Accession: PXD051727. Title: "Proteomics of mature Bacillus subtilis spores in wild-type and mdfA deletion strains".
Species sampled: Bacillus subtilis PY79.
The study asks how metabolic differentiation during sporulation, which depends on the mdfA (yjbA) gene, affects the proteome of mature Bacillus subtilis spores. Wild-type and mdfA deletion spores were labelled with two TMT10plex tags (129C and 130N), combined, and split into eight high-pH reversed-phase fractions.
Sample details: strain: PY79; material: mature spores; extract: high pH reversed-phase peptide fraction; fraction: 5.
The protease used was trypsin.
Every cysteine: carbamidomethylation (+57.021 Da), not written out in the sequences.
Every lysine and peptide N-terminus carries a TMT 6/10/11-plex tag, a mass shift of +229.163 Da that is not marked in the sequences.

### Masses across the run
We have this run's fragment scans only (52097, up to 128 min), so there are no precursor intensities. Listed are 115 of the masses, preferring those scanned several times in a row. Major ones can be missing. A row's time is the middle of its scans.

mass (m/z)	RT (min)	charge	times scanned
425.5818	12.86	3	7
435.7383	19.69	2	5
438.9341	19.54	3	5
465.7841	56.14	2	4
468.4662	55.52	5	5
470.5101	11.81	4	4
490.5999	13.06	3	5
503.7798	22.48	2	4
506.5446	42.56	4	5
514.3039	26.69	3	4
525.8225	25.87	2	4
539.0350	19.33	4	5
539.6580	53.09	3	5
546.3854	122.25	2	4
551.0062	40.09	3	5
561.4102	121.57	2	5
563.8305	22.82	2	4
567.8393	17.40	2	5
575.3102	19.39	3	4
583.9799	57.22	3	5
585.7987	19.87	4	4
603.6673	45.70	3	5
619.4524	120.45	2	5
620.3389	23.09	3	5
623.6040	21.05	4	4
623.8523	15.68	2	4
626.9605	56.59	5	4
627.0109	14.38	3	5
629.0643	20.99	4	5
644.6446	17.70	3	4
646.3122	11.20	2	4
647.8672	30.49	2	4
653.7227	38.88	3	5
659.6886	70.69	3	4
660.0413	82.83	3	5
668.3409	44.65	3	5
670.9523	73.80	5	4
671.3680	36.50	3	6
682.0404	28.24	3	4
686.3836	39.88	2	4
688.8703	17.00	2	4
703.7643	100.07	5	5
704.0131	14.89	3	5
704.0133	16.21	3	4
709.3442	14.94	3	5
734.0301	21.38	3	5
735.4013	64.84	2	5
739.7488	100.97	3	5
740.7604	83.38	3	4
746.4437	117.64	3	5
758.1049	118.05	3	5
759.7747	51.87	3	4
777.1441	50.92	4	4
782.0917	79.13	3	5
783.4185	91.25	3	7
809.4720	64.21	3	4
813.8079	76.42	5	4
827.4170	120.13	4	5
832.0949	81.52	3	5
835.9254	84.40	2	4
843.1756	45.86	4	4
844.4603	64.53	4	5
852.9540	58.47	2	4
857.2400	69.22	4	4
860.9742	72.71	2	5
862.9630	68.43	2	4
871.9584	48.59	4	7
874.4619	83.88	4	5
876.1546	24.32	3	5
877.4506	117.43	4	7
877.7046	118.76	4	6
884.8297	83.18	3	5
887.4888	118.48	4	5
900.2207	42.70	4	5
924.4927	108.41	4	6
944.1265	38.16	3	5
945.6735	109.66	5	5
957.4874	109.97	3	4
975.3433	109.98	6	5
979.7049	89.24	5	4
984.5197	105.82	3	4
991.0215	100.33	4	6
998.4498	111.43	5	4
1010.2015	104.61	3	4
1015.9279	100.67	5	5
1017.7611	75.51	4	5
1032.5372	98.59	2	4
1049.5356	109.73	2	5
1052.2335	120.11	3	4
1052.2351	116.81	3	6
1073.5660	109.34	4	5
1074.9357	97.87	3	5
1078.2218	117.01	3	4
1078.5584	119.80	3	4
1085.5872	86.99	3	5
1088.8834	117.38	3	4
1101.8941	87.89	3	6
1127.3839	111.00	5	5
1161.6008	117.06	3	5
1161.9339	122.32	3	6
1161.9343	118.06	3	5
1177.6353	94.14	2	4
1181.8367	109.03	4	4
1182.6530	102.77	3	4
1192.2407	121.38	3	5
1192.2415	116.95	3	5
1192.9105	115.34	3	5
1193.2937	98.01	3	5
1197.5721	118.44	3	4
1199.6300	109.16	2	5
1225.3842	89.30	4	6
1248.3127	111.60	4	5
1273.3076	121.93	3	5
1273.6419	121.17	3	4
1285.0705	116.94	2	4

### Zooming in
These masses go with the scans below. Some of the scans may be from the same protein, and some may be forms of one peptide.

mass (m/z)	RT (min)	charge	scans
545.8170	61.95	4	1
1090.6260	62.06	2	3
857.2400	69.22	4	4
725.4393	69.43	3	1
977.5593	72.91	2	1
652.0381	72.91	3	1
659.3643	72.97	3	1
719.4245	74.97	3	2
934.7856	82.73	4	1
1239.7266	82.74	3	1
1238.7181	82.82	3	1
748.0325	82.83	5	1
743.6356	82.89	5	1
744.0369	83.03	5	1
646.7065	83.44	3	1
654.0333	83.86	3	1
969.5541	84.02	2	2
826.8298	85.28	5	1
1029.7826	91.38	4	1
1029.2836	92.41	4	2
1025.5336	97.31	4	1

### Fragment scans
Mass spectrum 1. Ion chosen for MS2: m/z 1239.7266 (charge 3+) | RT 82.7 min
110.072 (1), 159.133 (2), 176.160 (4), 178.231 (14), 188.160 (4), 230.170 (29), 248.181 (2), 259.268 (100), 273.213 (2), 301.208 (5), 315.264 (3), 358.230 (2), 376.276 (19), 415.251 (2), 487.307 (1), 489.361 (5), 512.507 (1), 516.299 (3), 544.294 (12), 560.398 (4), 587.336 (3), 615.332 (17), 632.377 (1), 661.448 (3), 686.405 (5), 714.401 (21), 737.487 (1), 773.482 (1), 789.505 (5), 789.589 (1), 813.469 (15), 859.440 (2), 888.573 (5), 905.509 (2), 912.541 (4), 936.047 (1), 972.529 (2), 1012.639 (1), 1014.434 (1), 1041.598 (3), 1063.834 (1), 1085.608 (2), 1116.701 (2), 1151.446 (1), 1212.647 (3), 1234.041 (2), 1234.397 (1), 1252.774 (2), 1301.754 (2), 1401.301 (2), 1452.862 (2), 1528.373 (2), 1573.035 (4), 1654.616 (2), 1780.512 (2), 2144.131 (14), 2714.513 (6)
Marked peaks: {"cleaved tag": 230.17, "a1": 273.21, "b1": 301.21, "b2": 358.23, "y1": 376.28, "b3": 415.25, "y2": 489.36, "a4": 516.30, "b4": 544.29, "y3": 560.40, "a5": 587.34, "b5": 615.33, "y4": 661.45, "a6": 686.41, "b6": 714.40, "y5": 789.51, "b7": 813.47, "y6": 888.57, "b8": 912.54, "b11": 1212.65}
Assignment: AGGEAVVVQGDVTKEEDVKN[Deamidated]IVQTAIK with an M+2 precursor
Est. probability: 0.60
Lower-ranked matches: AGGEAVVVQGDVTKEEDVKNIVQTAIK with an M+3 precursor, probability 0.30
The 1 Da shift has two readings: isotope or deamidation.
Protein: Glucose 1-dehydrogenase (gdh, P12310)

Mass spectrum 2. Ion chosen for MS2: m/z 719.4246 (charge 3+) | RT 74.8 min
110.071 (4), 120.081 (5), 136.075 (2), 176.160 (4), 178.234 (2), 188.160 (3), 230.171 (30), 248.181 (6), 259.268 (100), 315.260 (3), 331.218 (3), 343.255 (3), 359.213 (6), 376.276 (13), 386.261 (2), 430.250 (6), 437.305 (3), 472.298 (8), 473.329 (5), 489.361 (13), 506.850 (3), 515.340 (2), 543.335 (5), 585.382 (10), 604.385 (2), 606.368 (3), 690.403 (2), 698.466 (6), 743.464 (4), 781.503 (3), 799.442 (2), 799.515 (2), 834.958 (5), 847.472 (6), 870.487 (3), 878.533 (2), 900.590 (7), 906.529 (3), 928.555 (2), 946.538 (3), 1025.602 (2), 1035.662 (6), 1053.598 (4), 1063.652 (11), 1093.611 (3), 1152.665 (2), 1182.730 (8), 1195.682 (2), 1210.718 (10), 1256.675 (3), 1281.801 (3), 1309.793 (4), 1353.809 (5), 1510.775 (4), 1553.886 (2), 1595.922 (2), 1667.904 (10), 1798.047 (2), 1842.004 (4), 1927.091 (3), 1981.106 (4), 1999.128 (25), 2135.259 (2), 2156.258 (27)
Marked peaks: {"imm F": 120.08, "imm Y": 136.08, "cleaved tag": 230.17, "a1": 331.22, "b1": 359.21, "y1": 376.28, "b2": 430.25, "y2": 489.36, "a3": 515.34, "b3": 543.34, "y3": 604.39, "y5": 847.47, "b4": 900.59, "y6": 946.54, "a5": 1035.66, "b5": 1063.65, "y7": 1093.61, "a6": 1182.73, "b6": 1210.72, "y8": 1256.68, "a7": 1281.80, "b7": 1309.79, "y9-H2O": 1595.92, "b10": 1667.90, "y11": 1798.05, "prec": 2156.26}
Assignment: EAIKYFVENDIK
Est. probability: 0.99
Lower-ranked matches: none in contention
Protein: Glucose 1-dehydrogenase (gdh, P12310)

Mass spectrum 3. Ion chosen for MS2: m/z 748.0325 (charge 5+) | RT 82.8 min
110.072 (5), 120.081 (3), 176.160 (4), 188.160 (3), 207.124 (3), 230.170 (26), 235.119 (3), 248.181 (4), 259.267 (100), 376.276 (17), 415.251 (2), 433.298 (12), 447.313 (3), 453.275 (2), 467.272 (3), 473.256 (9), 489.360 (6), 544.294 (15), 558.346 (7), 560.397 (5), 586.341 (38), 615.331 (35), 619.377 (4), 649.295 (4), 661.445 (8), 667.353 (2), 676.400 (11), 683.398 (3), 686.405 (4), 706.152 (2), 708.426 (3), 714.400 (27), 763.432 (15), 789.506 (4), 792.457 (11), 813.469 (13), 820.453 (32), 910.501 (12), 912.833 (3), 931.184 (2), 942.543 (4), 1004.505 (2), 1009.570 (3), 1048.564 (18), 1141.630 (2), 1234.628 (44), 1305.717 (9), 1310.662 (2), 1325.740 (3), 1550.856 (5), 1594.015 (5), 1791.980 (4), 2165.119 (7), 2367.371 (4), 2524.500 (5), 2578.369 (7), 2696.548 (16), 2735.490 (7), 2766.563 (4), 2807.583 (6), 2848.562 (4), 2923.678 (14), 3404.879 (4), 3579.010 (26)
Marked peaks: {"cleaved tag": 230.17, "y1": 376.28, "b3": 415.25, "y2": 489.36, "b4": 544.29, "y3": 560.40, "b5": 615.33, "y4": 661.45, "a6": 686.41, "b6": 714.40, "y5": 789.51, "b7": 813.47, "b11": 1234.63, "b17": 2165.12, "y18": 2696.55, "b20": 2735.49, "y19-NH3": 2807.58, "b21": 2848.56, "y20": 2923.68}
Assignment: AGGEAVVVQGDVTKEEDVKNIVQTAIK + a sodium ion in place of a proton (+21.982 Da) (site open)
Est. probability: 0.90
Lower-ranked matches: none in contention
Protein: Glucose 1-dehydrogenase (gdh, P12310)

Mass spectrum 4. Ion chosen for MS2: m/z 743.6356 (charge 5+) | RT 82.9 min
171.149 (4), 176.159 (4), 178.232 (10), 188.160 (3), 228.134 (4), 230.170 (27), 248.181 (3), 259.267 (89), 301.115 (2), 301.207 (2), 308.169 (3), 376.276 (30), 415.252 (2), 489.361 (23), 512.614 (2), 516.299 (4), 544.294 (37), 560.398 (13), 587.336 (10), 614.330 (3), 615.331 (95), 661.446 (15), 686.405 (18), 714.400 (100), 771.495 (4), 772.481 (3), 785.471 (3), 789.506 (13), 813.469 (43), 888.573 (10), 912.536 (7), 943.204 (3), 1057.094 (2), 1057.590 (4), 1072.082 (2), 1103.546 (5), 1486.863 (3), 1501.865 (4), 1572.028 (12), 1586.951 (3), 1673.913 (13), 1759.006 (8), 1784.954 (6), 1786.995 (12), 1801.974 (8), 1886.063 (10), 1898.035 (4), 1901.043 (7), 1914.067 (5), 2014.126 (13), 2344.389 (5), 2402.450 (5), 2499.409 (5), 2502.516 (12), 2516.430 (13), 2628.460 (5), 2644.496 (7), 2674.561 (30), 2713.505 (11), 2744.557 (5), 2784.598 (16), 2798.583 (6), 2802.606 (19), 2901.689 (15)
Against scan 3, the neutral mass is about 21.98 Da lighter. The peaks in common include that scan's b5, b6, b7, y1, y2, y3, y4 and y5. Shifted by that mass: that scan's b20 to 2713.51, y18 to 2674.56, y20 to 2901.69.
Marked peaks: {"internal-VQ": 228.13, "cleaved tag": 230.17, "internal-QGD": 301.12, "b1": 301.21, "y1": 376.28, "b3": 415.25, "y2": 489.36, "a4": 516.30, "b4": 544.29, "y3": 560.40, "a5": 587.34, "b5": 615.33, "y4": 661.45, "a6": 686.41, "b6": 714.40, "y5-H2O": 771.50, "y5-NH3": 772.48, "a7": 785.47, "y5": 789.51, "b7": 813.47, "y6": 888.57, "b8": 912.54, "y10": 1572.03, "y16": 2502.52, "y18": 2674.56, "b20": 2713.51, "y19-H2O": 2784.60, "y19": 2802.61, "y20": 2901.69}
Assignment: AGGEAVVVQGDVTKEEDVKNIVQTAIK
Est. probability: 0.99
Lower-ranked matches: none in contention
Protein: Glucose 1-dehydrogenase (gdh, P12310)

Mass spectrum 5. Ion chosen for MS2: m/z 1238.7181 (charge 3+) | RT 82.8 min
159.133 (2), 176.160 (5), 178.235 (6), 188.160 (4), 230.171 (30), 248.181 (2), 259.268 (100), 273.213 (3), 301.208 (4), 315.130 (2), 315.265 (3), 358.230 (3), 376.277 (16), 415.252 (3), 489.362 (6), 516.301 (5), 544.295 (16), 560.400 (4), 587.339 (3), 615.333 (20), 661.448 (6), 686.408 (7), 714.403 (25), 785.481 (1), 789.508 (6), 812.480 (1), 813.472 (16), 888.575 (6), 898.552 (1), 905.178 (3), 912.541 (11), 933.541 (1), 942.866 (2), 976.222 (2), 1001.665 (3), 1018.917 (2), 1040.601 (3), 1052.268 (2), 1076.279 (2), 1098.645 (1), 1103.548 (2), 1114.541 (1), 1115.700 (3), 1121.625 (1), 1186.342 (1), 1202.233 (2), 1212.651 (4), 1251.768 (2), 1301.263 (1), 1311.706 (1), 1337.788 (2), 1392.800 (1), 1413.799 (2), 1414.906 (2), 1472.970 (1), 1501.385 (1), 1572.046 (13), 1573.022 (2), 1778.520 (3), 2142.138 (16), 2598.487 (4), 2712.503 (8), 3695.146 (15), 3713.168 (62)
The same neutral mass as scan 4, at another charge and at about the same time. The peaks in common include scan 4's b8, y1, y2, y3, y4, y5, y6 and y10.
Marked peaks: {"cleaved tag": 230.17, "a1": 273.21, "b1": 301.21, "internal-GGEA": 315.13, "b2": 358.23, "y1": 376.28, "b3": 415.25, "y2": 489.36, "a4": 516.30, "b4": 544.30, "y3": 560.40, "a5": 587.34, "b5": 615.33, "y4": 661.45, "a6": 686.41, "b6": 714.40, "a7": 785.48, "y5": 789.51, "b7": 813.47, "y6": 888.58, "b8": 912.54, "y7": 1001.67, "b9": 1040.60, "y8": 1115.70, "y15++": 1202.23, "b11": 1212.65, "y16++": 1251.77, "b12": 1311.71, "y18++": 1337.79, "y19-H2O++": 1392.80, "b21++": 1413.80, "y9": 1472.97, "y10": 1572.05}
Assignment: AGGEAVVVQGDVTKEEDVKNIVQTAIK
Est. probability: 0.99
Lower-ranked matches: none in contention
Protein: Glucose 1-dehydrogenase (gdh, P12310)

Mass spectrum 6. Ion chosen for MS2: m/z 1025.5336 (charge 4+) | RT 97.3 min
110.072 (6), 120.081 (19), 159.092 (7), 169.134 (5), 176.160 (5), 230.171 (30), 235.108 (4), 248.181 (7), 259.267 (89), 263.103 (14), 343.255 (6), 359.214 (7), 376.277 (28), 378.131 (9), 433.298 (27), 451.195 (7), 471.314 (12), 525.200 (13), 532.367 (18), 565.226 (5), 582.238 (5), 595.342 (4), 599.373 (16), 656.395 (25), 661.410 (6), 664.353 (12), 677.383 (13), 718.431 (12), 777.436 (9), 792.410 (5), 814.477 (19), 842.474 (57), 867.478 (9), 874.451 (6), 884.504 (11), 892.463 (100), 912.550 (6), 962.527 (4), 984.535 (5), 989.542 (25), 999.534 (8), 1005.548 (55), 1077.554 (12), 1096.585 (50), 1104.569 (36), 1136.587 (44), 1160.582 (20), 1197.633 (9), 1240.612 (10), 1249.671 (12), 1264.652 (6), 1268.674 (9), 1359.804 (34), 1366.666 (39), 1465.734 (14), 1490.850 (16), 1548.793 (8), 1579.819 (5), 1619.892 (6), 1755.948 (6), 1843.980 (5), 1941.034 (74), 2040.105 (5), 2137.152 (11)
Marked peaks: {"imm H": 110.07, "imm F": 120.08, "imm W": 159.09, "cleaved tag": 230.17, "b1": 359.21, "y1": 376.28, "internal-PSHE": 451.20, "internal-PSHEM": 582.24, "b4": 664.35, "y3": 677.38, "b5": 777.44, "y4": 792.41, "b6-H2O": 874.45, "b6": 892.46, "internal-PLKDWD": 984.54, "b7": 1005.55, "b8": 1136.59, "b21++": 1240.61, "b9": 1249.67, "y7": 1359.80, "y8": 1490.85, "b12": 1548.79, "y9": 1619.89, "y11": 1843.98, "y12": 1941.03, "y13": 2040.11, "y14": 2137.15}
Assignment: EFGTLDIMINNAGLEN[Deamidated]PVPSHEMPLKDWDK
Est. probability: 0.55
Lower-ranked matches: EFGTLDIMINNAGLENPVPSHEMPLKDWDK with an M+1 precursor, probability 0.15; EFGTLDIMINN[Deamidated]AGLENPVPSHEMPLKDWDK, probability 0.15; EFGTLDIMIN[Deamidated]NAGLENPVPSHEMPLKDWDK, probability 0.10
The 1 Da shift has two readings: isotope or deamidation.
Protein: Glucose 1-dehydrogenase (gdh, P12310)

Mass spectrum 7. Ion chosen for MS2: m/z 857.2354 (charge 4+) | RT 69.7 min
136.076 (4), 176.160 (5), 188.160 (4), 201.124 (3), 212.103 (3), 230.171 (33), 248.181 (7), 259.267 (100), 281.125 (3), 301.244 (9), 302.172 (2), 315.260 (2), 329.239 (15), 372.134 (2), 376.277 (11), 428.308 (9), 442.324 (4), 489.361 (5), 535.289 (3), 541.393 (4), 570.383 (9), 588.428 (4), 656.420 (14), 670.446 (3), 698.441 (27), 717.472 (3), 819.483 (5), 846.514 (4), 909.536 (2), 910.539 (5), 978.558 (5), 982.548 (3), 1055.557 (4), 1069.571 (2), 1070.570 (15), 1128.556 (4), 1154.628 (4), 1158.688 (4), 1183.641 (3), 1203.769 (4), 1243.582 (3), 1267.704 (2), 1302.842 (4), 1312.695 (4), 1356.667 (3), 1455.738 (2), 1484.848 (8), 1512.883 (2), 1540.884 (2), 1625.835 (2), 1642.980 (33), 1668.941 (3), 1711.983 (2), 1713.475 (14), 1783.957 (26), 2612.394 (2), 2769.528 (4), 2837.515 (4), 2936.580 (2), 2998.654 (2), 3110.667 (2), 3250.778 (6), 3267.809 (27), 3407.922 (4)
Marked peaks: {"imm Y": 136.08, "cleaved tag": 230.17, "a1": 301.24, "b1": 329.24, "y1": 376.28, "b2": 428.31, "y2": 489.36, "b3": 541.39, "y3": 588.43, "b4": 656.42, "y4": 717.47, "b5": 819.48, "y5": 846.51, "b6": 982.55, "b7": 1069.57, "y6": 1203.77, "y7": 1302.84, "a9": 1512.88, "b9": 1540.88, "y10": 1642.98, "b10": 1668.94, "prec++": 1713.48, "b11": 1783.96, "y19": 2998.65}
Assignment: VVIN[Deamidated]YYSNKQDPNEVKEEVIK
Est. probability: 0.99
Lower-ranked matches: none in contention
Protein: Glucose 1-dehydrogenase (gdh, P12310)

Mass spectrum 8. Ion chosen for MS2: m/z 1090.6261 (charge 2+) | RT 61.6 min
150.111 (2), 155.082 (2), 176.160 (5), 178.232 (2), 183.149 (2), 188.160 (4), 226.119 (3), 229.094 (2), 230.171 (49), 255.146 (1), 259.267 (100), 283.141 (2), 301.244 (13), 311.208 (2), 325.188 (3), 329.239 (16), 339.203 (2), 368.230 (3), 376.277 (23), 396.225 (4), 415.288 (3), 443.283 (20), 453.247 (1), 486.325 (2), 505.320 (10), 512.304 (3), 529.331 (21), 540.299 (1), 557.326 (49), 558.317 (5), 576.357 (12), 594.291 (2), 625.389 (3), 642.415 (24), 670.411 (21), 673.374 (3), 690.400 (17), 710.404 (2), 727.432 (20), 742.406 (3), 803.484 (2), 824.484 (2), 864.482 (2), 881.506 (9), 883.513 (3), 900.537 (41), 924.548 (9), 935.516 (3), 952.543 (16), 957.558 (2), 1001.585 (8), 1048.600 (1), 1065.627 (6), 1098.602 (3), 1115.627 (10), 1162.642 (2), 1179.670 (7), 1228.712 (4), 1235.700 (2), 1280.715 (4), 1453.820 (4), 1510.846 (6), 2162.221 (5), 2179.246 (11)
Marked peaks: {"internal-GP": 155.08, "internal-PGA": 226.12, "internal-NN": 229.09, "cleaved tag": 230.17, "internal-GPGA": 283.14, "a1": 301.24, "internal-PIN": 325.19, "b1": 329.24, "internal-PGAI": 339.20, "y1": 376.28, "internal-PINA": 396.23, "a2": 415.29, "b2": 443.28, "internal-PGAIN": 453.25, "y2": 505.32, "a3": 529.33, "b3-NH3": 540.30, "b3": 557.33, "y8++": 558.32, "y3": 576.36, "a4": 642.42, "b4": 670.41, "y4-NH3": 673.37, "y4": 690.40, "b5-NH3": 710.40, "b5": 727.43, "y5": 803.48, "b6": 824.48, "b7-NH3": 864.48, "b7": 881.51, "y6-NH3": 883.51, "y6": 900.54, "a8": 924.55, "b8-NH3": 935.52, "b8": 952.54, "y7": 1001.59, "b9-NH3": 1048.60, "b9": 1065.63, "y8-NH3": 1098.60, "y8": 1115.63, "b10-NH3": 1162.64, "b10": 1179.67, "y9": 1228.71, "b11": 1280.72, "y12": 1453.82, "y13": 1510.85}
Assignment: VNNIGPGAINTPINAEK
Est. probability: 0.99
Lower-ranked matches: none in contention
Protein: Glucose 1-dehydrogenase (gdh, P12310)

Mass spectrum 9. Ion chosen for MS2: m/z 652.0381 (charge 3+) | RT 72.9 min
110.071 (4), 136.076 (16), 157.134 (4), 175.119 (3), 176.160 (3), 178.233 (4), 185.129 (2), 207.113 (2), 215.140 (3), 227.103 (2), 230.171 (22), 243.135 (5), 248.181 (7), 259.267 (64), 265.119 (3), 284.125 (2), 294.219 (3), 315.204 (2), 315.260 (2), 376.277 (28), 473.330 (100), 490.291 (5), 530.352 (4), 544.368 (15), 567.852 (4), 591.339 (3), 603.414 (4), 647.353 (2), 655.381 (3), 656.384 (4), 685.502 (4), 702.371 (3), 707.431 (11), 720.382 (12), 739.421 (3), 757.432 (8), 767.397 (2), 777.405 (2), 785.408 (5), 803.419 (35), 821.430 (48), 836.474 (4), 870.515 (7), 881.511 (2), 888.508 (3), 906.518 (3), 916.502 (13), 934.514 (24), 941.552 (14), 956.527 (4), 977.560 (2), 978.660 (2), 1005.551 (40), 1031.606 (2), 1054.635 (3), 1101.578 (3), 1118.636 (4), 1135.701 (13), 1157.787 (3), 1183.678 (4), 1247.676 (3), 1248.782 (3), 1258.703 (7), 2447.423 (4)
Marked peaks: {"imm Y": 136.08, "internal-LA-CO": 157.13, "internal-LA": 185.13, "internal-TL": 215.14, "cleaved tag": 230.17, "internal-LE": 243.14, "a1": 315.26, "y1": 376.28, "y2": 473.33, "b2": 490.29, "y3": 544.37, "b3": 591.34, "b4-CH4SO": 656.38, "b4-H2O": 702.37, "y4": 707.43, "b4": 720.38, "b5-CH4SO": 757.43, "b5-H2O": 803.42, "b5": 821.43, "y5": 836.47, "b6-CH4SO": 870.52, "a6": 906.52, "b6-H2O": 916.50, "b6": 934.51, "b7-CH4SO": 941.55, "prec++": 977.56, "b7": 1005.55, "b8-CH4SO": 1054.64, "b8": 1118.64, "b9-CH4SO": 1183.68, "b9": 1247.68}
Assignment: LM[Oxidation]TETLALEYAPK
Est. probability: 0.99
Lower-ranked matches: none in contention
Protein: Glucose 1-dehydrogenase (gdh, P12310)

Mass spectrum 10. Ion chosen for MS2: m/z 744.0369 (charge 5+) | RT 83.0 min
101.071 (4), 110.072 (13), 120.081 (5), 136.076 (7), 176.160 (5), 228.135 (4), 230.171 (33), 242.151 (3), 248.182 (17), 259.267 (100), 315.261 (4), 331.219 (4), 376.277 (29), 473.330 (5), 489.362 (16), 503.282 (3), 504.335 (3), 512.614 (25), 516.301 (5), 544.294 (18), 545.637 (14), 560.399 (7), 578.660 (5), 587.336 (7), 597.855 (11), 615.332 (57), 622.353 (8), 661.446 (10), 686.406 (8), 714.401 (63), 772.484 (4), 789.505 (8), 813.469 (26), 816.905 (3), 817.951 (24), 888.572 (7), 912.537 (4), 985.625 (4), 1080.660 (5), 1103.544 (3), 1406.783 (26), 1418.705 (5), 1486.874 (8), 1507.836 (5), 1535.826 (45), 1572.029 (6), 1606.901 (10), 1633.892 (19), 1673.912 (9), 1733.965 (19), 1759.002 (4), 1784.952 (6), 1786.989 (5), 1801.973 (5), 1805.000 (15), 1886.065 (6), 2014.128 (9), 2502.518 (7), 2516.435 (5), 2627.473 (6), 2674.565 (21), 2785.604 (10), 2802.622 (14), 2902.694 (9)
Marked peaks: {"imm Q": 101.07, "cleaved tag": 230.17, "y1": 376.28, "y2": 489.36, "a4": 516.30, "b4": 544.29, "y3": 560.40, "a5": 587.34, "b5": 615.33, "y4": 661.45, "a6": 686.41, "b6": 714.40, "y5-NH3": 772.48, "y5": 789.51, "b7": 813.47, "y6": 888.57, "b8": 912.54, "y10": 1572.03, "y16": 2502.52, "y18": 2674.57, "y19-NH3": 2785.60, "y19": 2802.62}
Assignment: AGGEAVVVQGDVTKEEDVKNIVQTAIK with an M+2 precursor
Est. probability: 0.98
Lower-ranked matches: none in contention
Protein: Glucose 1-dehydrogenase (gdh, P12310)

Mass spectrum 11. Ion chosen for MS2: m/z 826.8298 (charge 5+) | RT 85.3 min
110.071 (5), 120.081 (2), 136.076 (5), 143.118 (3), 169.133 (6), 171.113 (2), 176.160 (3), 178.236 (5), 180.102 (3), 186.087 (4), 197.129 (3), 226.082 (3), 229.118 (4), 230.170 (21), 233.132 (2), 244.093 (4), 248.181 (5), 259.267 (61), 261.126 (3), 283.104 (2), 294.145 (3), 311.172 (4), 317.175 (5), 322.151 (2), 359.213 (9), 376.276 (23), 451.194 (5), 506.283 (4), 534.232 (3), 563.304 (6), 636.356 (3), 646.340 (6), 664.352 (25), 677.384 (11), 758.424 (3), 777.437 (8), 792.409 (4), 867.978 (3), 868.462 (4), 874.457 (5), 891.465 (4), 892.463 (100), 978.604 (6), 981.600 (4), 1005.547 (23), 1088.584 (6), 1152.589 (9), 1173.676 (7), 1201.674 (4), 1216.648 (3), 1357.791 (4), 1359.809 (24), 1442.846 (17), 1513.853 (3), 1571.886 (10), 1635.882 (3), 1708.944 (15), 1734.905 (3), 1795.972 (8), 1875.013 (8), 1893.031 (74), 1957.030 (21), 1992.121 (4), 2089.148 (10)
Marked peaks: {"imm H": 110.07, "imm F": 120.08, "internal-GL-CO": 143.12, "internal-PV-CO": 169.13, "internal-GL": 171.11, "internal-NA": 186.09, "internal-PV": 197.13, "internal-EN-H2O": 226.08, "internal-LD": 229.12, "cleaved tag": 230.17, "internal-IM[Oxidation]-CO": 233.13, "internal-EN": 244.09, "internal-IM[Oxidation]": 261.13, "internal-NPV": 311.17, "internal-PSH": 322.15, "b1": 359.21, "y1": 376.28, "internal-PSHE": 451.19, "b2": 506.28, "b3": 563.30, "a4": 636.36, "b4-H2O": 646.34, "b4": 664.35, "y3": 677.38, "b5": 777.44, "y4": 792.41, "b6-H2O": 874.46, "b6": 892.46, "b7": 1005.55, "b8-CH4SO": 1088.58, "b8": 1152.59, "b9-CH4SO": 1201.67, "y7": 1359.81, "y8-CH4SO": 1442.85, "y9-CH4SO": 1571.89, "y9": 1635.88, "y10-CH4SO": 1708.94, "b14": 1734.91, "y11-CH4SO": 1795.97, "y12-CH4SO": 1893.03, "y12": 1957.03, "y14-CH4SO": 2089.15}
Assignment: EFGTLDIM[Oxidation]INNAGLENPVPSHEM[Oxidation]PLKDWDK
Est. probability: 0.99
Lower-ranked matches: none in contention
Protein: Glucose 1-dehydrogenase (gdh, P12310)

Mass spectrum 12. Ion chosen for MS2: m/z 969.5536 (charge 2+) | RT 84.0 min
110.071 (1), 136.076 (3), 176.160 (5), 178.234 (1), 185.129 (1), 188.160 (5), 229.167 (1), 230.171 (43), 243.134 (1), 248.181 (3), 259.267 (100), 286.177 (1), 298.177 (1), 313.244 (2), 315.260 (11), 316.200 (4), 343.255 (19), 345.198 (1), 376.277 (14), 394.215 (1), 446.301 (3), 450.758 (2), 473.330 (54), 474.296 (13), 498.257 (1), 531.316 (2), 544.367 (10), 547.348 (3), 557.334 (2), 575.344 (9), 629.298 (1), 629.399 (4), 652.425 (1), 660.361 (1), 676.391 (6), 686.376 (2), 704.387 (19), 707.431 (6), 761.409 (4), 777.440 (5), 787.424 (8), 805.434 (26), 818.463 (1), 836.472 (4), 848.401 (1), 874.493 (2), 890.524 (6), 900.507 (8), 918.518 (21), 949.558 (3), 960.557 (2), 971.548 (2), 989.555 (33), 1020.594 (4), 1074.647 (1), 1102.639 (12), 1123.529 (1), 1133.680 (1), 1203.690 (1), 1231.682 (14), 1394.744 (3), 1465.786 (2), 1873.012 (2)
Against scan 9, the neutral mass is about 16.00 Da lighter. Shared peaks include scan 9's y1, y2, y3, y4 and y5. Moved by the same mass: scan 9's b2 to 474.30, b3 to 575.34, b4 to 704.39, b5 to 805.43, b6 to 918.52.
Marked peaks: {"imm Y": 136.08, "internal-LA": 185.13, "cleaved tag": 230.17, "internal-LE": 243.13, "internal-TLA": 286.18, "a1": 315.26, "b1": 343.26, "y1": 376.28, "a2": 446.30, "y2": 473.33, "b2": 474.30, "y3": 544.37, "a3": 547.35, "b3-H2O": 557.33, "b3": 575.34, "a4": 676.39, "b4-H2O": 686.38, "b4": 704.39, "y4": 707.43, "a5": 777.44, "b5-H2O": 787.42, "b5": 805.43, "y5-H2O": 818.46, "y5": 836.47, "a6": 890.52, "b6-H2O": 900.51, "b6": 918.52, "y6": 949.56, "prec-H2O++": 960.56, "b7-H2O": 971.55, "b7": 989.56, "y7": 1020.59, "a8": 1074.65, "b8": 1102.64, "y8": 1133.68, "a9": 1203.69, "b9": 1231.68, "b10": 1394.74, "b11": 1465.79}
Assignment: LMTETLALEYAPK
Est. probability: 0.99
Lower-ranked matches: none in contention
Protein: Glucose 1-dehydrogenase (gdh, P12310)

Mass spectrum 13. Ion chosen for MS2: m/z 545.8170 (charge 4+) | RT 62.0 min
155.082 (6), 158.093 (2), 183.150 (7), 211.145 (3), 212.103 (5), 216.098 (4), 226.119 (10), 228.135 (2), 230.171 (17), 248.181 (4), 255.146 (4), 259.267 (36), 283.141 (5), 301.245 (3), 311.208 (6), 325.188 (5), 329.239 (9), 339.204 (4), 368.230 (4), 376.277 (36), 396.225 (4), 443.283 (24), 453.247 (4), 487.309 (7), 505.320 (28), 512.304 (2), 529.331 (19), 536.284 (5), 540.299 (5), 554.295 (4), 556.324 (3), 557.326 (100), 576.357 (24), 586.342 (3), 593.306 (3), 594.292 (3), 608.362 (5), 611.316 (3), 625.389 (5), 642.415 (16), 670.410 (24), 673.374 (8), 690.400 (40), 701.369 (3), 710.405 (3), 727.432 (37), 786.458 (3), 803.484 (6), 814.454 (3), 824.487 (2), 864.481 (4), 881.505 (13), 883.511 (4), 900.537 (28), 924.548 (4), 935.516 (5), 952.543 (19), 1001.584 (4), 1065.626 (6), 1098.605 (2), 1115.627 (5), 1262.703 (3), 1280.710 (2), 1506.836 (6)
The same neutral mass as scan 8, in a different charge state and at about the same time. Shared peaks include that scan's y1, y2, y3, y4, y5, y6, y7 and y8.
Marked peaks: {"internal-GP": 155.08, "internal-PI-CO": 183.15, "internal-PI": 211.15, "internal-GPG": 212.10, "internal-NT": 216.10, "internal-PGA": 226.12, "internal-NI": 228.14, "cleaved tag": 230.17, "internal-GPGA": 283.14, "a1": 301.25, "internal-PIN": 325.19, "b1": 329.24, "internal-PGAI": 339.20, "y1": 376.28, "internal-PINA": 396.23, "b2": 443.28, "internal-PGAIN": 453.25, "y2-H2O": 487.31, "y2": 505.32, "a3": 529.33, "b3-NH3": 540.30, "internal-PGAINT": 554.30, "b3": 557.33, "y3": 576.36, "a4": 642.42, "b4": 670.41, "y4-NH3": 673.37, "y4": 690.40, "b5-NH3": 710.41, "b5": 727.43, "y5-NH3": 786.46, "y5": 803.48, "b6": 824.49, "b7-NH3": 864.48, "b7": 881.51, "y6-NH3": 883.51, "y6": 900.54, "a8": 924.55, "b8-NH3": 935.52, "b8": 952.54, "y7": 1001.58, "b9": 1065.63, "y8-NH3": 1098.61, "y8": 1115.63, "b11-H2O": 1262.70, "b11": 1280.71}
Assignment: VNNIGPGAINTPINAEK
Est. probability: 0.99
Lower-ranked matches: none in contention
Protein: Glucose 1-dehydrogenase (gdh, P12310)

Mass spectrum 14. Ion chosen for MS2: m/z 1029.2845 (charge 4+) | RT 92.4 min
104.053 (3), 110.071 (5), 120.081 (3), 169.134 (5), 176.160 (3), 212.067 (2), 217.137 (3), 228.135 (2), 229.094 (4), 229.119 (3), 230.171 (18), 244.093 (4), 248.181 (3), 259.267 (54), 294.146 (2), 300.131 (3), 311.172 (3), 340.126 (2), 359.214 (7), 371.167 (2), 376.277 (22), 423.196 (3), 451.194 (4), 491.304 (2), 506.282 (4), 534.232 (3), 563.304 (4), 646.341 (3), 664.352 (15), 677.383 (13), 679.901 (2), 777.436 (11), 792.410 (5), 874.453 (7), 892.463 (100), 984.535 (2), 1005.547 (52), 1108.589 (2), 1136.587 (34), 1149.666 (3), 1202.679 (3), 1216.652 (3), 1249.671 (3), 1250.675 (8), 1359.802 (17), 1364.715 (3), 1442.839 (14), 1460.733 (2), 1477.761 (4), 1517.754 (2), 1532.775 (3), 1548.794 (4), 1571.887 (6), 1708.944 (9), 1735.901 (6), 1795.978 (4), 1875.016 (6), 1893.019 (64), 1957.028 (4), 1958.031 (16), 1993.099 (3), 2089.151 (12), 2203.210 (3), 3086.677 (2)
Compared with scan 11, the neutral mass is about 16.00 Da lighter. Recurring here: that scan's b5, b6, b7, y1, y3, y4, y7 and y12. Moved by the same mass: scan 11's b8 to 1136.59.
Marked peaks: {"imm M": 104.05, "imm H": 110.07, "imm F": 120.08, "internal-IN": 228.14, "internal-NN": 229.09, "internal-LD": 229.12, "cleaved tag": 230.17, "internal-EN": 244.09, "internal-NNA": 300.13, "internal-NPV": 311.17, "b1": 359.21, "y1": 376.28, "internal-PSHE": 451.19, "y2": 491.30, "b2": 506.28, "b3": 563.30, "b4-H2O": 646.34, "b4": 664.35, "y3": 677.38, "b5": 777.44, "y4": 792.41, "b6-H2O": 874.45, "b6": 892.46, "internal-PLKDWD": 984.54, "b7": 1005.55, "a8": 1108.59, "b8": 1136.59, "y5": 1149.67, "b9": 1249.67, "y7": 1359.80, "y8-CH4SO": 1442.84, "b11-NH3": 1460.73, "b11": 1477.76, "b12": 1548.79, "y9-CH4SO": 1571.89, "y10-CH4SO": 1708.94, "y11-CH4SO": 1795.98, "y12-CH4SO": 1893.02, "y12": 1957.03, "y14-CH4SO": 2089.15}
Assignment: EFGTLDIMINNAGLENPVPSHEM[Oxidation]PLKDWDK
Est. probability: 0.99
Lower-ranked matches: none in contention
Protein: Glucose 1-dehydrogenase (gdh, P12310)

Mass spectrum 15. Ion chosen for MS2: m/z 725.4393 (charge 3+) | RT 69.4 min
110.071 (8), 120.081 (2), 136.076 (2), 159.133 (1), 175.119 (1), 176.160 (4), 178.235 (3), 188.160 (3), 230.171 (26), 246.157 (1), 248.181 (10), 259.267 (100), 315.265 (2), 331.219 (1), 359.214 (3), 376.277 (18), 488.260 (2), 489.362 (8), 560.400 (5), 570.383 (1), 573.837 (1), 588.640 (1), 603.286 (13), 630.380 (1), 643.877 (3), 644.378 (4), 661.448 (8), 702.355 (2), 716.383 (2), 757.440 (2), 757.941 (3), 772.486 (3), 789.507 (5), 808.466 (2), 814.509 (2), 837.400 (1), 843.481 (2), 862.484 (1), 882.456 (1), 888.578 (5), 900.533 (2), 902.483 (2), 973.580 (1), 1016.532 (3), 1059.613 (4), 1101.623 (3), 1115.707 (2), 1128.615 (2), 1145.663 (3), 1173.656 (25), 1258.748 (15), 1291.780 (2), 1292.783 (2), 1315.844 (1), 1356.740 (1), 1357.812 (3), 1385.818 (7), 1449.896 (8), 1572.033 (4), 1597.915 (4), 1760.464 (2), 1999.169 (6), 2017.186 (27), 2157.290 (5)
Compared with scan 5, the neutral mass is about 1539.84 Da lighter. Shared peaks include that scan's y1, y2, y3, y4, y5, y6, y8 and y10. Moved by the same mass, divided by the ion's charge: scan 5's b21++ to 643.88 (b7++ here).
Marked peaks: {"cleaved tag": 230.17, "a1": 331.22, "b1": 359.21, "y1": 376.28, "b2": 488.26, "y2": 489.36, "y3": 560.40, "b3": 603.29, "b7++": 643.88, "y4": 661.45, "b4": 702.36, "b9++": 757.44, "y5-NH3": 772.49, "y5": 789.51, "b11++": 843.48, "y6": 888.58, "b5": 1059.61, "y8": 1115.71, "a6": 1145.66, "b6": 1173.66, "a8": 1357.81, "b8": 1385.82, "y10": 1572.03}
Assignment: EEDVKNIVQTAIK
Est. probability: 0.99
Lower-ranked matches: none in contention
Protein: Glucose 1-dehydrogenase (gdh, P12310)

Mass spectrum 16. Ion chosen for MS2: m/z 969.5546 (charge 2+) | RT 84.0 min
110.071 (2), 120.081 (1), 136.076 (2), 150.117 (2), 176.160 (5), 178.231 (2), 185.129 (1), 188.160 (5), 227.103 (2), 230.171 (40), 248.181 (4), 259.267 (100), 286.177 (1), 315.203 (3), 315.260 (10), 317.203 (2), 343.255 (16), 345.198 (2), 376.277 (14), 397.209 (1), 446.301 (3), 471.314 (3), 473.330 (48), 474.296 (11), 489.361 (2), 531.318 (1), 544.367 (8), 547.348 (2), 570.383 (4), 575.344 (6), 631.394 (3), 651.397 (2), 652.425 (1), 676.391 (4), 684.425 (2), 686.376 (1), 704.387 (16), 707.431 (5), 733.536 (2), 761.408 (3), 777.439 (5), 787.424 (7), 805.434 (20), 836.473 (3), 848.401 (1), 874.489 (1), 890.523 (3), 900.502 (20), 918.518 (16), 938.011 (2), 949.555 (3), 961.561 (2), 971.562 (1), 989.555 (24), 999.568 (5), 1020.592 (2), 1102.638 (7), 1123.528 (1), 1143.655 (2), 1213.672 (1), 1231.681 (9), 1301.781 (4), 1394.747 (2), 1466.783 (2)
The same precursor as scan 12 and at about the same time. The peaks in common include that scan's b10, y1, y2, y3, y4, y5, y6 and y7.
Marked peaks: {"imm Y": 136.08, "internal-LA": 185.13, "cleaved tag": 230.17, "internal-TLA": 286.18, "a1": 315.26, "b1": 343.26, "y1": 376.28, "a2": 446.30, "y2": 473.33, "b2": 474.30, "y3": 544.37, "a3": 547.35, "b3": 575.34, "a4": 676.39, "b4-H2O": 686.38, "b4": 704.39, "y4": 707.43, "a5": 777.44, "b5-H2O": 787.42, "b5": 805.43, "y5": 836.47, "a6": 890.52, "b6-H2O": 900.50, "b6": 918.52, "y6": 949.56, "a7": 961.56, "b7": 989.56, "y7": 1020.59, "b8": 1102.64, "b9-H2O": 1213.67, "b9": 1231.68, "b10": 1394.75}
Assignment: LMTETLALEYAPK
Est. probability: 0.99
Lower-ranked matches: none in contention
Protein: Glucose 1-dehydrogenase (gdh, P12310)

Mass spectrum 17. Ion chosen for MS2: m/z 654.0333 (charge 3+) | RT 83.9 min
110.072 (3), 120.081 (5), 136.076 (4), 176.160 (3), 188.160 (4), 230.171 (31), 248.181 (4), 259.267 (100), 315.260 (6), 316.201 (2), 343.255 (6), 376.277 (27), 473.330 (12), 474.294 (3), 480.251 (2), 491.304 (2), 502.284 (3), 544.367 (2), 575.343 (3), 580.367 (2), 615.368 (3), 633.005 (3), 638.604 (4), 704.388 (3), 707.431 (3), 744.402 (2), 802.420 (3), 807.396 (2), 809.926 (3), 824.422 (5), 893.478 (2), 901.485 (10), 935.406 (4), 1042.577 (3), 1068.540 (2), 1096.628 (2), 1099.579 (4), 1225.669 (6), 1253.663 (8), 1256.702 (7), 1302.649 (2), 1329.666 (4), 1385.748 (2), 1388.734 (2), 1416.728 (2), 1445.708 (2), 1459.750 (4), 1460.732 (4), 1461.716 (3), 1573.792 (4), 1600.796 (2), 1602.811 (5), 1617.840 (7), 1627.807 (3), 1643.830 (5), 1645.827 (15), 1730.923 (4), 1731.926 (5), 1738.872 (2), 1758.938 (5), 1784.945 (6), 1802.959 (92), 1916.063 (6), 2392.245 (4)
Relative to scan 16, this peptide measures about 21.98 Da heavier. Recurring here: that scan's b1, b2, b3, b4, y1, y2, y3 and y4. Moved by the same mass: scan 16's b9 to 1253.66, b10 to 1416.73, y7 to 1042.58.
Marked peaks: {"imm Y": 136.08, "cleaved tag": 230.17, "a1": 315.26, "b1": 343.26, "y1": 376.28, "y2": 473.33, "b2": 474.29, "y3": 544.37, "b3": 575.34, "b4": 704.39, "y4": 707.43, "y7": 1042.58, "a9": 1225.67, "b9": 1253.66, "y9": 1256.70, "y10": 1385.75, "a10": 1388.73, "b10": 1416.73, "y12": 1617.84}
Assignment: LMTETLALEYAPK plus a sodium ion in place of a proton (+21.982 Da), site not determined
Est. probability: 0.90
Lower-ranked matches: none in contention
Protein: Glucose 1-dehydrogenase (gdh, P12310)

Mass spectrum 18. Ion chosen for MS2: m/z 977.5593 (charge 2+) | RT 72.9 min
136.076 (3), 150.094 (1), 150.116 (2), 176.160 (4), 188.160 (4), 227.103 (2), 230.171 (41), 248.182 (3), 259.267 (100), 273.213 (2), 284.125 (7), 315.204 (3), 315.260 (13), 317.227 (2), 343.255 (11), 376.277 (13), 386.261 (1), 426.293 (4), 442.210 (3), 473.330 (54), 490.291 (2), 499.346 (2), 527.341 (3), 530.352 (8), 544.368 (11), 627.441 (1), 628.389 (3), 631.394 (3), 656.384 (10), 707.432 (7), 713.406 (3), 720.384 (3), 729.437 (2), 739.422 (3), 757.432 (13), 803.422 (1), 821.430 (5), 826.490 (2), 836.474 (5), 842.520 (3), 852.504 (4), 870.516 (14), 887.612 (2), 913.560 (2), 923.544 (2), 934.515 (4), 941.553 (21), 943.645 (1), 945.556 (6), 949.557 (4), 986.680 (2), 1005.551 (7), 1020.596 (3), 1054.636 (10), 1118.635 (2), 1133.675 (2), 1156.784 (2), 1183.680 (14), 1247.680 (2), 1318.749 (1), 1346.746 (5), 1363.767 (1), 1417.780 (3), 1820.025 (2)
Same neutral mass as scan 9, in a different charge state and at about the same time. The peaks in common include scan 9's b7, b8, b9, y1, y2, y3, y4 and y5.
Marked peaks: {"imm Y": 136.08, "cleaved tag": 230.17, "a1": 315.26, "b1": 343.26, "y1": 376.28, "b2-CH4SO": 426.29, "y2": 473.33, "b2": 490.29, "y3-NH3": 527.34, "y3": 544.37, "b4-CH4SO": 656.38, "y4": 707.43, "b4": 720.38, "b5-CH4SO": 757.43, "b5-H2O": 803.42, "b5": 821.43, "y5": 836.47, "b6-CH4SO": 870.52, "b6": 934.52, "b7-CH4SO": 941.55, "prec-CH4SO++": 945.56, "y6": 949.56, "b7": 1005.55, "y7": 1020.60, "b8-CH4SO": 1054.64, "b8": 1118.64, "y8": 1133.68, "b9-CH4SO": 1183.68, "b9": 1247.68, "y10-NH3": 1346.75, "y10": 1363.77, "b11-CH4SO": 1417.78}
Assignment: LM[Oxidation]TETLALEYAPK
Est. probability: 0.90
Lower-ranked matches: none in contention
Protein: Glucose 1-dehydrogenase (gdh, P12310)

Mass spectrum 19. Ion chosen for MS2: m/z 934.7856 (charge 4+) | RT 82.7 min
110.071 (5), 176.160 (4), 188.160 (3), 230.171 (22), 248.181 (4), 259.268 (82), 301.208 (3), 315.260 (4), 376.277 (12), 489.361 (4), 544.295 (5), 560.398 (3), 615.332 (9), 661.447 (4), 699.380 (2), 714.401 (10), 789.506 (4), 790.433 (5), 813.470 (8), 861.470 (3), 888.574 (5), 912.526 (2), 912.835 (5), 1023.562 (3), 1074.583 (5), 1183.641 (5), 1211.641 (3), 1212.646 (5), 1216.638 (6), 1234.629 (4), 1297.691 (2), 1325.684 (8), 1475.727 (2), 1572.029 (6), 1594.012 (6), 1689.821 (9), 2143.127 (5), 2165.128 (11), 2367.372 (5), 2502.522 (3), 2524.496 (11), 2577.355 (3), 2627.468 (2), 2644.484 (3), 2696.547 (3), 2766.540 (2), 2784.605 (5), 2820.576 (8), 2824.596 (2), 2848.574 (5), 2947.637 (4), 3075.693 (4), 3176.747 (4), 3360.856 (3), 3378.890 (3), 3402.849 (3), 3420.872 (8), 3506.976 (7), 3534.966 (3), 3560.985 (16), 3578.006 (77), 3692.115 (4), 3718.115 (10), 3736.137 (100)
Same neutral mass as scan 3, at another charge and at about the same time. A modification may sit on another residue here, which would move the fragments between the two sites. Shared peaks include that scan's b17, b21, y1, y2, y3, y4, y5 and y18.
Marked peaks: {"cleaved tag": 230.17, "b1": 301.21, "y1": 376.28, "y2": 489.36, "b4": 544.30, "y3": 560.40, "b5": 615.33, "y4": 661.45, "b6": 714.40, "y5": 789.51, "b7": 813.47, "y6": 888.57, "b9-NH3": 1023.56, "b11": 1212.65, "y10": 1572.03, "b17": 2165.13, "y16": 2524.50, "y18": 2696.55, "a21": 2820.58, "y19": 2824.60, "b21": 2848.57, "b22": 2947.64, "b23": 3075.69, "b24": 3176.75, "b26": 3360.86, "y25": 3378.89, "prec": 3736.14}
Assignment: AGGEAVVVQGDVTKEEDVKNIVQTAIK plus a sodium ion in place of a proton (+21.982 Da), site not determined
Est. probability: 0.90
Lower-ranked matches: none in contention
Protein: Glucose 1-dehydrogenase (gdh, P12310)

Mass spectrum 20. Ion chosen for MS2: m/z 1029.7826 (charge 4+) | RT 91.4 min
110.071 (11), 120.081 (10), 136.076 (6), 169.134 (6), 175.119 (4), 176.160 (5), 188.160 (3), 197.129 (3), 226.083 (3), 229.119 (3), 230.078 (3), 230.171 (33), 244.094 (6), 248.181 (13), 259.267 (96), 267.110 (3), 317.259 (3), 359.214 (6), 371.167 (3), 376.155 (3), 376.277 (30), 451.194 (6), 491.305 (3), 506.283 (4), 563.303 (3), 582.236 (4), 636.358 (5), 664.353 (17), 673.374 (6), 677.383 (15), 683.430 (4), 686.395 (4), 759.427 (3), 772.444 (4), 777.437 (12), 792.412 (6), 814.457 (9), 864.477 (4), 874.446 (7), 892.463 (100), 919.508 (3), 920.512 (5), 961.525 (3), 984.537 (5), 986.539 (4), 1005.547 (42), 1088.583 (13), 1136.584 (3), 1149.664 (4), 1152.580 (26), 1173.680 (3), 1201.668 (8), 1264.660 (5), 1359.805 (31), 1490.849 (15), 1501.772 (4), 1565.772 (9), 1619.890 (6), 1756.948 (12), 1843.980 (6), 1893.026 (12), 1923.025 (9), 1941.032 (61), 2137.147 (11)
Marked peaks: {"imm H": 110.07, "imm F": 120.08, "internal-PV-CO": 169.13, "internal-PV": 197.13, "internal-EN-H2O": 226.08, "internal-LD": 229.12, "internal-N[Deamidated]N": 230.08, "cleaved tag": 230.17, "internal-EN": 244.09, "internal-HE": 267.11, "b1": 359.21, "internal-DIM[Oxidation]": 376.16, "y1": 376.28, "internal-PSHE": 451.19, "y2": 491.31, "b2": 506.28, "b3": 563.30, "internal-PSHEM": 582.24, "a4": 636.36, "b4": 664.35, "y3": 677.38, "internal-PLKD": 683.43, "b5-H2O": 759.43, "b5": 777.44, "y4": 792.41, "b6-H2O": 874.45, "b6": 892.46, "internal-PLKDWD": 984.54, "b7": 1005.55, "b8-CH4SO": 1088.58, "y5": 1149.66, "b8": 1152.58, "b9-CH4SO": 1201.67, "y7": 1359.81, "y8": 1490.85, "b12-CH4SO": 1501.77, "b12": 1565.77, "y9": 1619.89, "y10": 1756.95, "y11": 1843.98, "y12-H2O": 1923.03, "y12": 1941.03, "y14": 2137.15}
Assignment: EFGTLDIM[Oxidation]IN[Deamidated]NAGLENPVPSHEMPLKDWDK with an M+1 precursor
Est. probability: 0.65
Lower-ranked matches: EFGTLDIM[Oxidation]INNAGLEN[Deamidated]PVPSHEMPLKDWDK with an M+1 precursor, probability 0.10; EFGTLDIM[Oxidation]INN[Deamidated]AGLEN[Deamidated]PVPSHEMPLKDWDK, probability 0.05; EFGTLDIM[Oxidation]IN[Deamidated]NAGLEN[Deamidated]PVPSHEMPLKDWDK, probability 0.05
Protein: Glucose 1-dehydrogenase (gdh, P12310)

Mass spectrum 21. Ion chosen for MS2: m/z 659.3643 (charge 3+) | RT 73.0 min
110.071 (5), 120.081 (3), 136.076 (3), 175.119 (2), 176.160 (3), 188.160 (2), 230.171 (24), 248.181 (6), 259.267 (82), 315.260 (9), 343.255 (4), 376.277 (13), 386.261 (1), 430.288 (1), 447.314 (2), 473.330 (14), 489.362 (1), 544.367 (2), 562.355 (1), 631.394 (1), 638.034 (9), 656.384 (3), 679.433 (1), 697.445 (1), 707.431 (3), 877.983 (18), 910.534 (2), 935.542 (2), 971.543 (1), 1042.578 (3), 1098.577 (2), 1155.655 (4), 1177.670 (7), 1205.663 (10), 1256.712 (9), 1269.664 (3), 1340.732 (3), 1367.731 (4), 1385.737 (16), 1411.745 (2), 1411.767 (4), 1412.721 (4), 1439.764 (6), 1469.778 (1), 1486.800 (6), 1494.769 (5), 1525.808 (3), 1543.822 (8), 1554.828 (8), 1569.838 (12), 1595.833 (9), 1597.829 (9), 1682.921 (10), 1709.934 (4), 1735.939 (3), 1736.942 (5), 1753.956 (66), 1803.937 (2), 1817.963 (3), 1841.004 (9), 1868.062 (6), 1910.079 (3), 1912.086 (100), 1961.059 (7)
Against scan 17, this peptide measures about 15.99 Da heavier. Shared peaks include scan 17's b1, y1, y2, y3, y4, y7 and y9. Shifted by that mass: scan 17's b9 to 1269.66.
Marked peaks: {"imm Y": 136.08, "cleaved tag": 230.17, "a1": 315.26, "b1": 343.26, "y1": 376.28, "y2": 473.33, "y3": 544.37, "prec-CH4SO+++": 638.03, "b4-CH4SO": 656.38, "y4": 707.43, "y6": 971.54, "y7": 1042.58, "y8": 1155.66, "b9-CH4SO": 1205.66, "y9": 1256.71, "b9": 1269.66, "y10-H2O": 1367.73, "b11-CH4SO": 1439.76, "y11-NH3": 1469.78, "y11": 1486.80, "y12-CH4SO": 1569.84}
Assignment: LM[Oxidation]TETLALEYAPK plus a sodium ion in place of a proton (+21.982 Da), site not determined
Est. probability: 0.75
Lower-ranked matches: none in contention
Protein: Glucose 1-dehydrogenase (gdh, P12310), if the peptide is right

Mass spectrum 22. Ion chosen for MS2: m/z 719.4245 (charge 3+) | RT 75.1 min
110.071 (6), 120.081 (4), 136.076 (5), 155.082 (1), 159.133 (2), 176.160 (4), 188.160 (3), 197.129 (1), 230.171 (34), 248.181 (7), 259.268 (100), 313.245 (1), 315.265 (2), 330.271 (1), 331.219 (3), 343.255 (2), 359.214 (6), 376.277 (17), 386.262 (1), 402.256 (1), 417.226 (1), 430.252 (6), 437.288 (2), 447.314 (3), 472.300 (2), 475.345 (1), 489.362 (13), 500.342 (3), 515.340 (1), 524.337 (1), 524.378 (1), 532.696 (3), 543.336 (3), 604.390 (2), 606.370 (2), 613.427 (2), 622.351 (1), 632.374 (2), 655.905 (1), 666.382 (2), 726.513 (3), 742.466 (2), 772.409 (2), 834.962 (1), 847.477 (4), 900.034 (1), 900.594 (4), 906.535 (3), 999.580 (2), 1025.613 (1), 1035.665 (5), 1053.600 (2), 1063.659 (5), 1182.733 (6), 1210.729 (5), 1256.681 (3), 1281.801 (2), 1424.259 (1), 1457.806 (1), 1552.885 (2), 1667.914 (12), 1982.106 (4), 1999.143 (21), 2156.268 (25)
The same precursor as scan 2 and at about the same time. Shared peaks include that scan's b5, b6, b10, y1, y2, y3, y5 and y8.
Marked peaks: {"imm F": 120.08, "imm Y": 136.08, "cleaved tag": 230.17, "a1": 331.22, "b1": 359.21, "y1": 376.28, "a2": 402.26, "b2": 430.25, "y2": 489.36, "a3": 515.34, "b3": 543.34, "y3": 604.39, "y5": 847.48, "b4": 900.59, "a5": 1035.67, "b5": 1063.66, "a6": 1182.73, "b6": 1210.73, "y8": 1256.68, "b9": 1552.89, "b10": 1667.91, "prec": 2156.27}
Assignment: EAIKYFVENDIK
Est. probability: 0.99
Lower-ranked matches: none in contention
Protein: Glucose 1-dehydrogenase (gdh, P12310)

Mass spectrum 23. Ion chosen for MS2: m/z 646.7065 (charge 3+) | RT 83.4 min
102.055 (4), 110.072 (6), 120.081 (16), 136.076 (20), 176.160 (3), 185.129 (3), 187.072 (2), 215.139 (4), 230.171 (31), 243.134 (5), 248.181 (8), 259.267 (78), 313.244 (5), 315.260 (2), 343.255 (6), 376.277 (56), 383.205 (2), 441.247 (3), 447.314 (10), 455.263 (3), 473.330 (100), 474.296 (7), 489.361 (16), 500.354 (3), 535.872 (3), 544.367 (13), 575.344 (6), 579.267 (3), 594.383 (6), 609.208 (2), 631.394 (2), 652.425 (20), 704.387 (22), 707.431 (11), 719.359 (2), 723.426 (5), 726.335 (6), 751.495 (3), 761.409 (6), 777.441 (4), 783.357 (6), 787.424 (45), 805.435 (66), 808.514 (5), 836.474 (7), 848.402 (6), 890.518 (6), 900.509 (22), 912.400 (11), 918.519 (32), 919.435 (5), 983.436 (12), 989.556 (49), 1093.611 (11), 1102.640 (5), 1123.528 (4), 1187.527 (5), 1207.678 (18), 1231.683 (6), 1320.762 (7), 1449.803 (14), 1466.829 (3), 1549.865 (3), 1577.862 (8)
The same neutral mass as scan 16, at another charge. The peaks in common include scan 16's b7, b8, b9, y1, y2, y3, y4 and y5.
Marked peaks: {"imm E": 102.06, "imm Y": 136.08, "internal-LA": 185.13, "internal-TL": 215.14, "cleaved tag": 230.17, "internal-LE": 243.13, "a1": 315.26, "b1": 343.26, "y1": 376.28, "y10+++": 455.26, "y2": 473.33, "b2": 474.30, "y3": 544.37, "b3": 575.34, "b4": 704.39, "y4": 707.43, "a5": 777.44, "b5-H2O": 787.42, "b5": 805.44, "y5": 836.47, "b6-H2O": 900.51, "b6": 918.52, "b7": 989.56, "b8": 1102.64, "b9": 1231.68, "y12-H2O": 1577.86}
Assignment: LMTETLALEYAPK
Est. probability: 0.99
Lower-ranked matches: none in contention
Protein: Glucose 1-dehydrogenase (gdh, P12310)
Another precursor seems to contribute: DM[Oxidation]SFGEAFGVYIK, 3+, precursor 646.68. Ions: y2 489.36, b3 579.27, y3 652.43, b4 726.34, y4 751.50, b5 783.36, y5 808.51, b6 912.40, b7 983.44, b9 1187.53

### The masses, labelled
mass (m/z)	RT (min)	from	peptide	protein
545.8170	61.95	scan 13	VNNIGPGAINTPINAEK	gdh
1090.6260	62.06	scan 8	VNNIGPGAINTPINAEK	gdh
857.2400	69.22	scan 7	VVIN[Deamidated]YYSNKQDPNEVKEEVIK	gdh
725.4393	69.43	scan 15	EEDVKNIVQTAIK	gdh
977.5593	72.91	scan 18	LM[Oxidation]TETLALEYAPK	gdh
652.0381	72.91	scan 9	LM[Oxidation]TETLALEYAPK	gdh
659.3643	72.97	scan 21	LM[Oxidation]TETLALEYAPK and a sodium ion in place of a proton (+21.982 Da), position not fixed by the fragments (uncertain)	gdh, if the peptide is right
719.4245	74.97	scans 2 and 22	EAIKYFVENDIK	gdh
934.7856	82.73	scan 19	AGGEAVVVQGDVTKEEDVKNIVQTAIK with a sodium ion in place of a proton (+21.982 Da) (unlocalised)	gdh
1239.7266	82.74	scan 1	AGGEAVVVQGDVTKEEDVKN[Deamidated]IVQTAIK with an M+2 precursor (uncertain)	gdh
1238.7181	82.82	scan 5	AGGEAVVVQGDVTKEEDVKNIVQTAIK	gdh
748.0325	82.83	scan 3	AGGEAVVVQGDVTKEEDVKNIVQTAIK with a sodium ion in place of a proton (+21.982 Da) (unlocalised)	gdh
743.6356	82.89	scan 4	AGGEAVVVQGDVTKEEDVKNIVQTAIK	gdh
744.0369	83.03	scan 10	AGGEAVVVQGDVTKEEDVKNIVQTAIK with an M+2 precursor	gdh
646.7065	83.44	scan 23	LMTETLALEYAPK	gdh
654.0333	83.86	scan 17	LMTETLALEYAPK with a sodium ion in place of a proton (+21.982 Da) (unlocalised)	gdh
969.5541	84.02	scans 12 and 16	LMTETLALEYAPK	gdh
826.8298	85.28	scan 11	EFGTLDIM[Oxidation]INNAGLENPVPSHEM[Oxidation]PLKDWDK	gdh
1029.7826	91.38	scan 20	EFGTLDIM[Oxidation]IN[Deamidated]NAGLENPVPSHEMPLKDWDK with an M+1 precursor (modification uncertain)	gdh
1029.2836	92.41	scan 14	EFGTLDIMINNAGLENPVPSHEM[Oxidation]PLKDWDK	gdh
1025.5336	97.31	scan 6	EFGTLDIMINNAGLEN[Deamidated]PVPSHEMPLKDWDK (uncertain)	gdh

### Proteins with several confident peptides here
- Scans 1, 2, 3, 4, 5, 6, 7, 8, 9, 10, 11, 12, 13, 14, 15, 16, 17, 18, 19, 20, 22 and 23: 7 peptides of Glucose 1-dehydrogenase (gdh, P12310). These scans cover residues 34-111, 126-137, 167-179 and 183-199 of its 261 residues. Scan 21 may belong here too.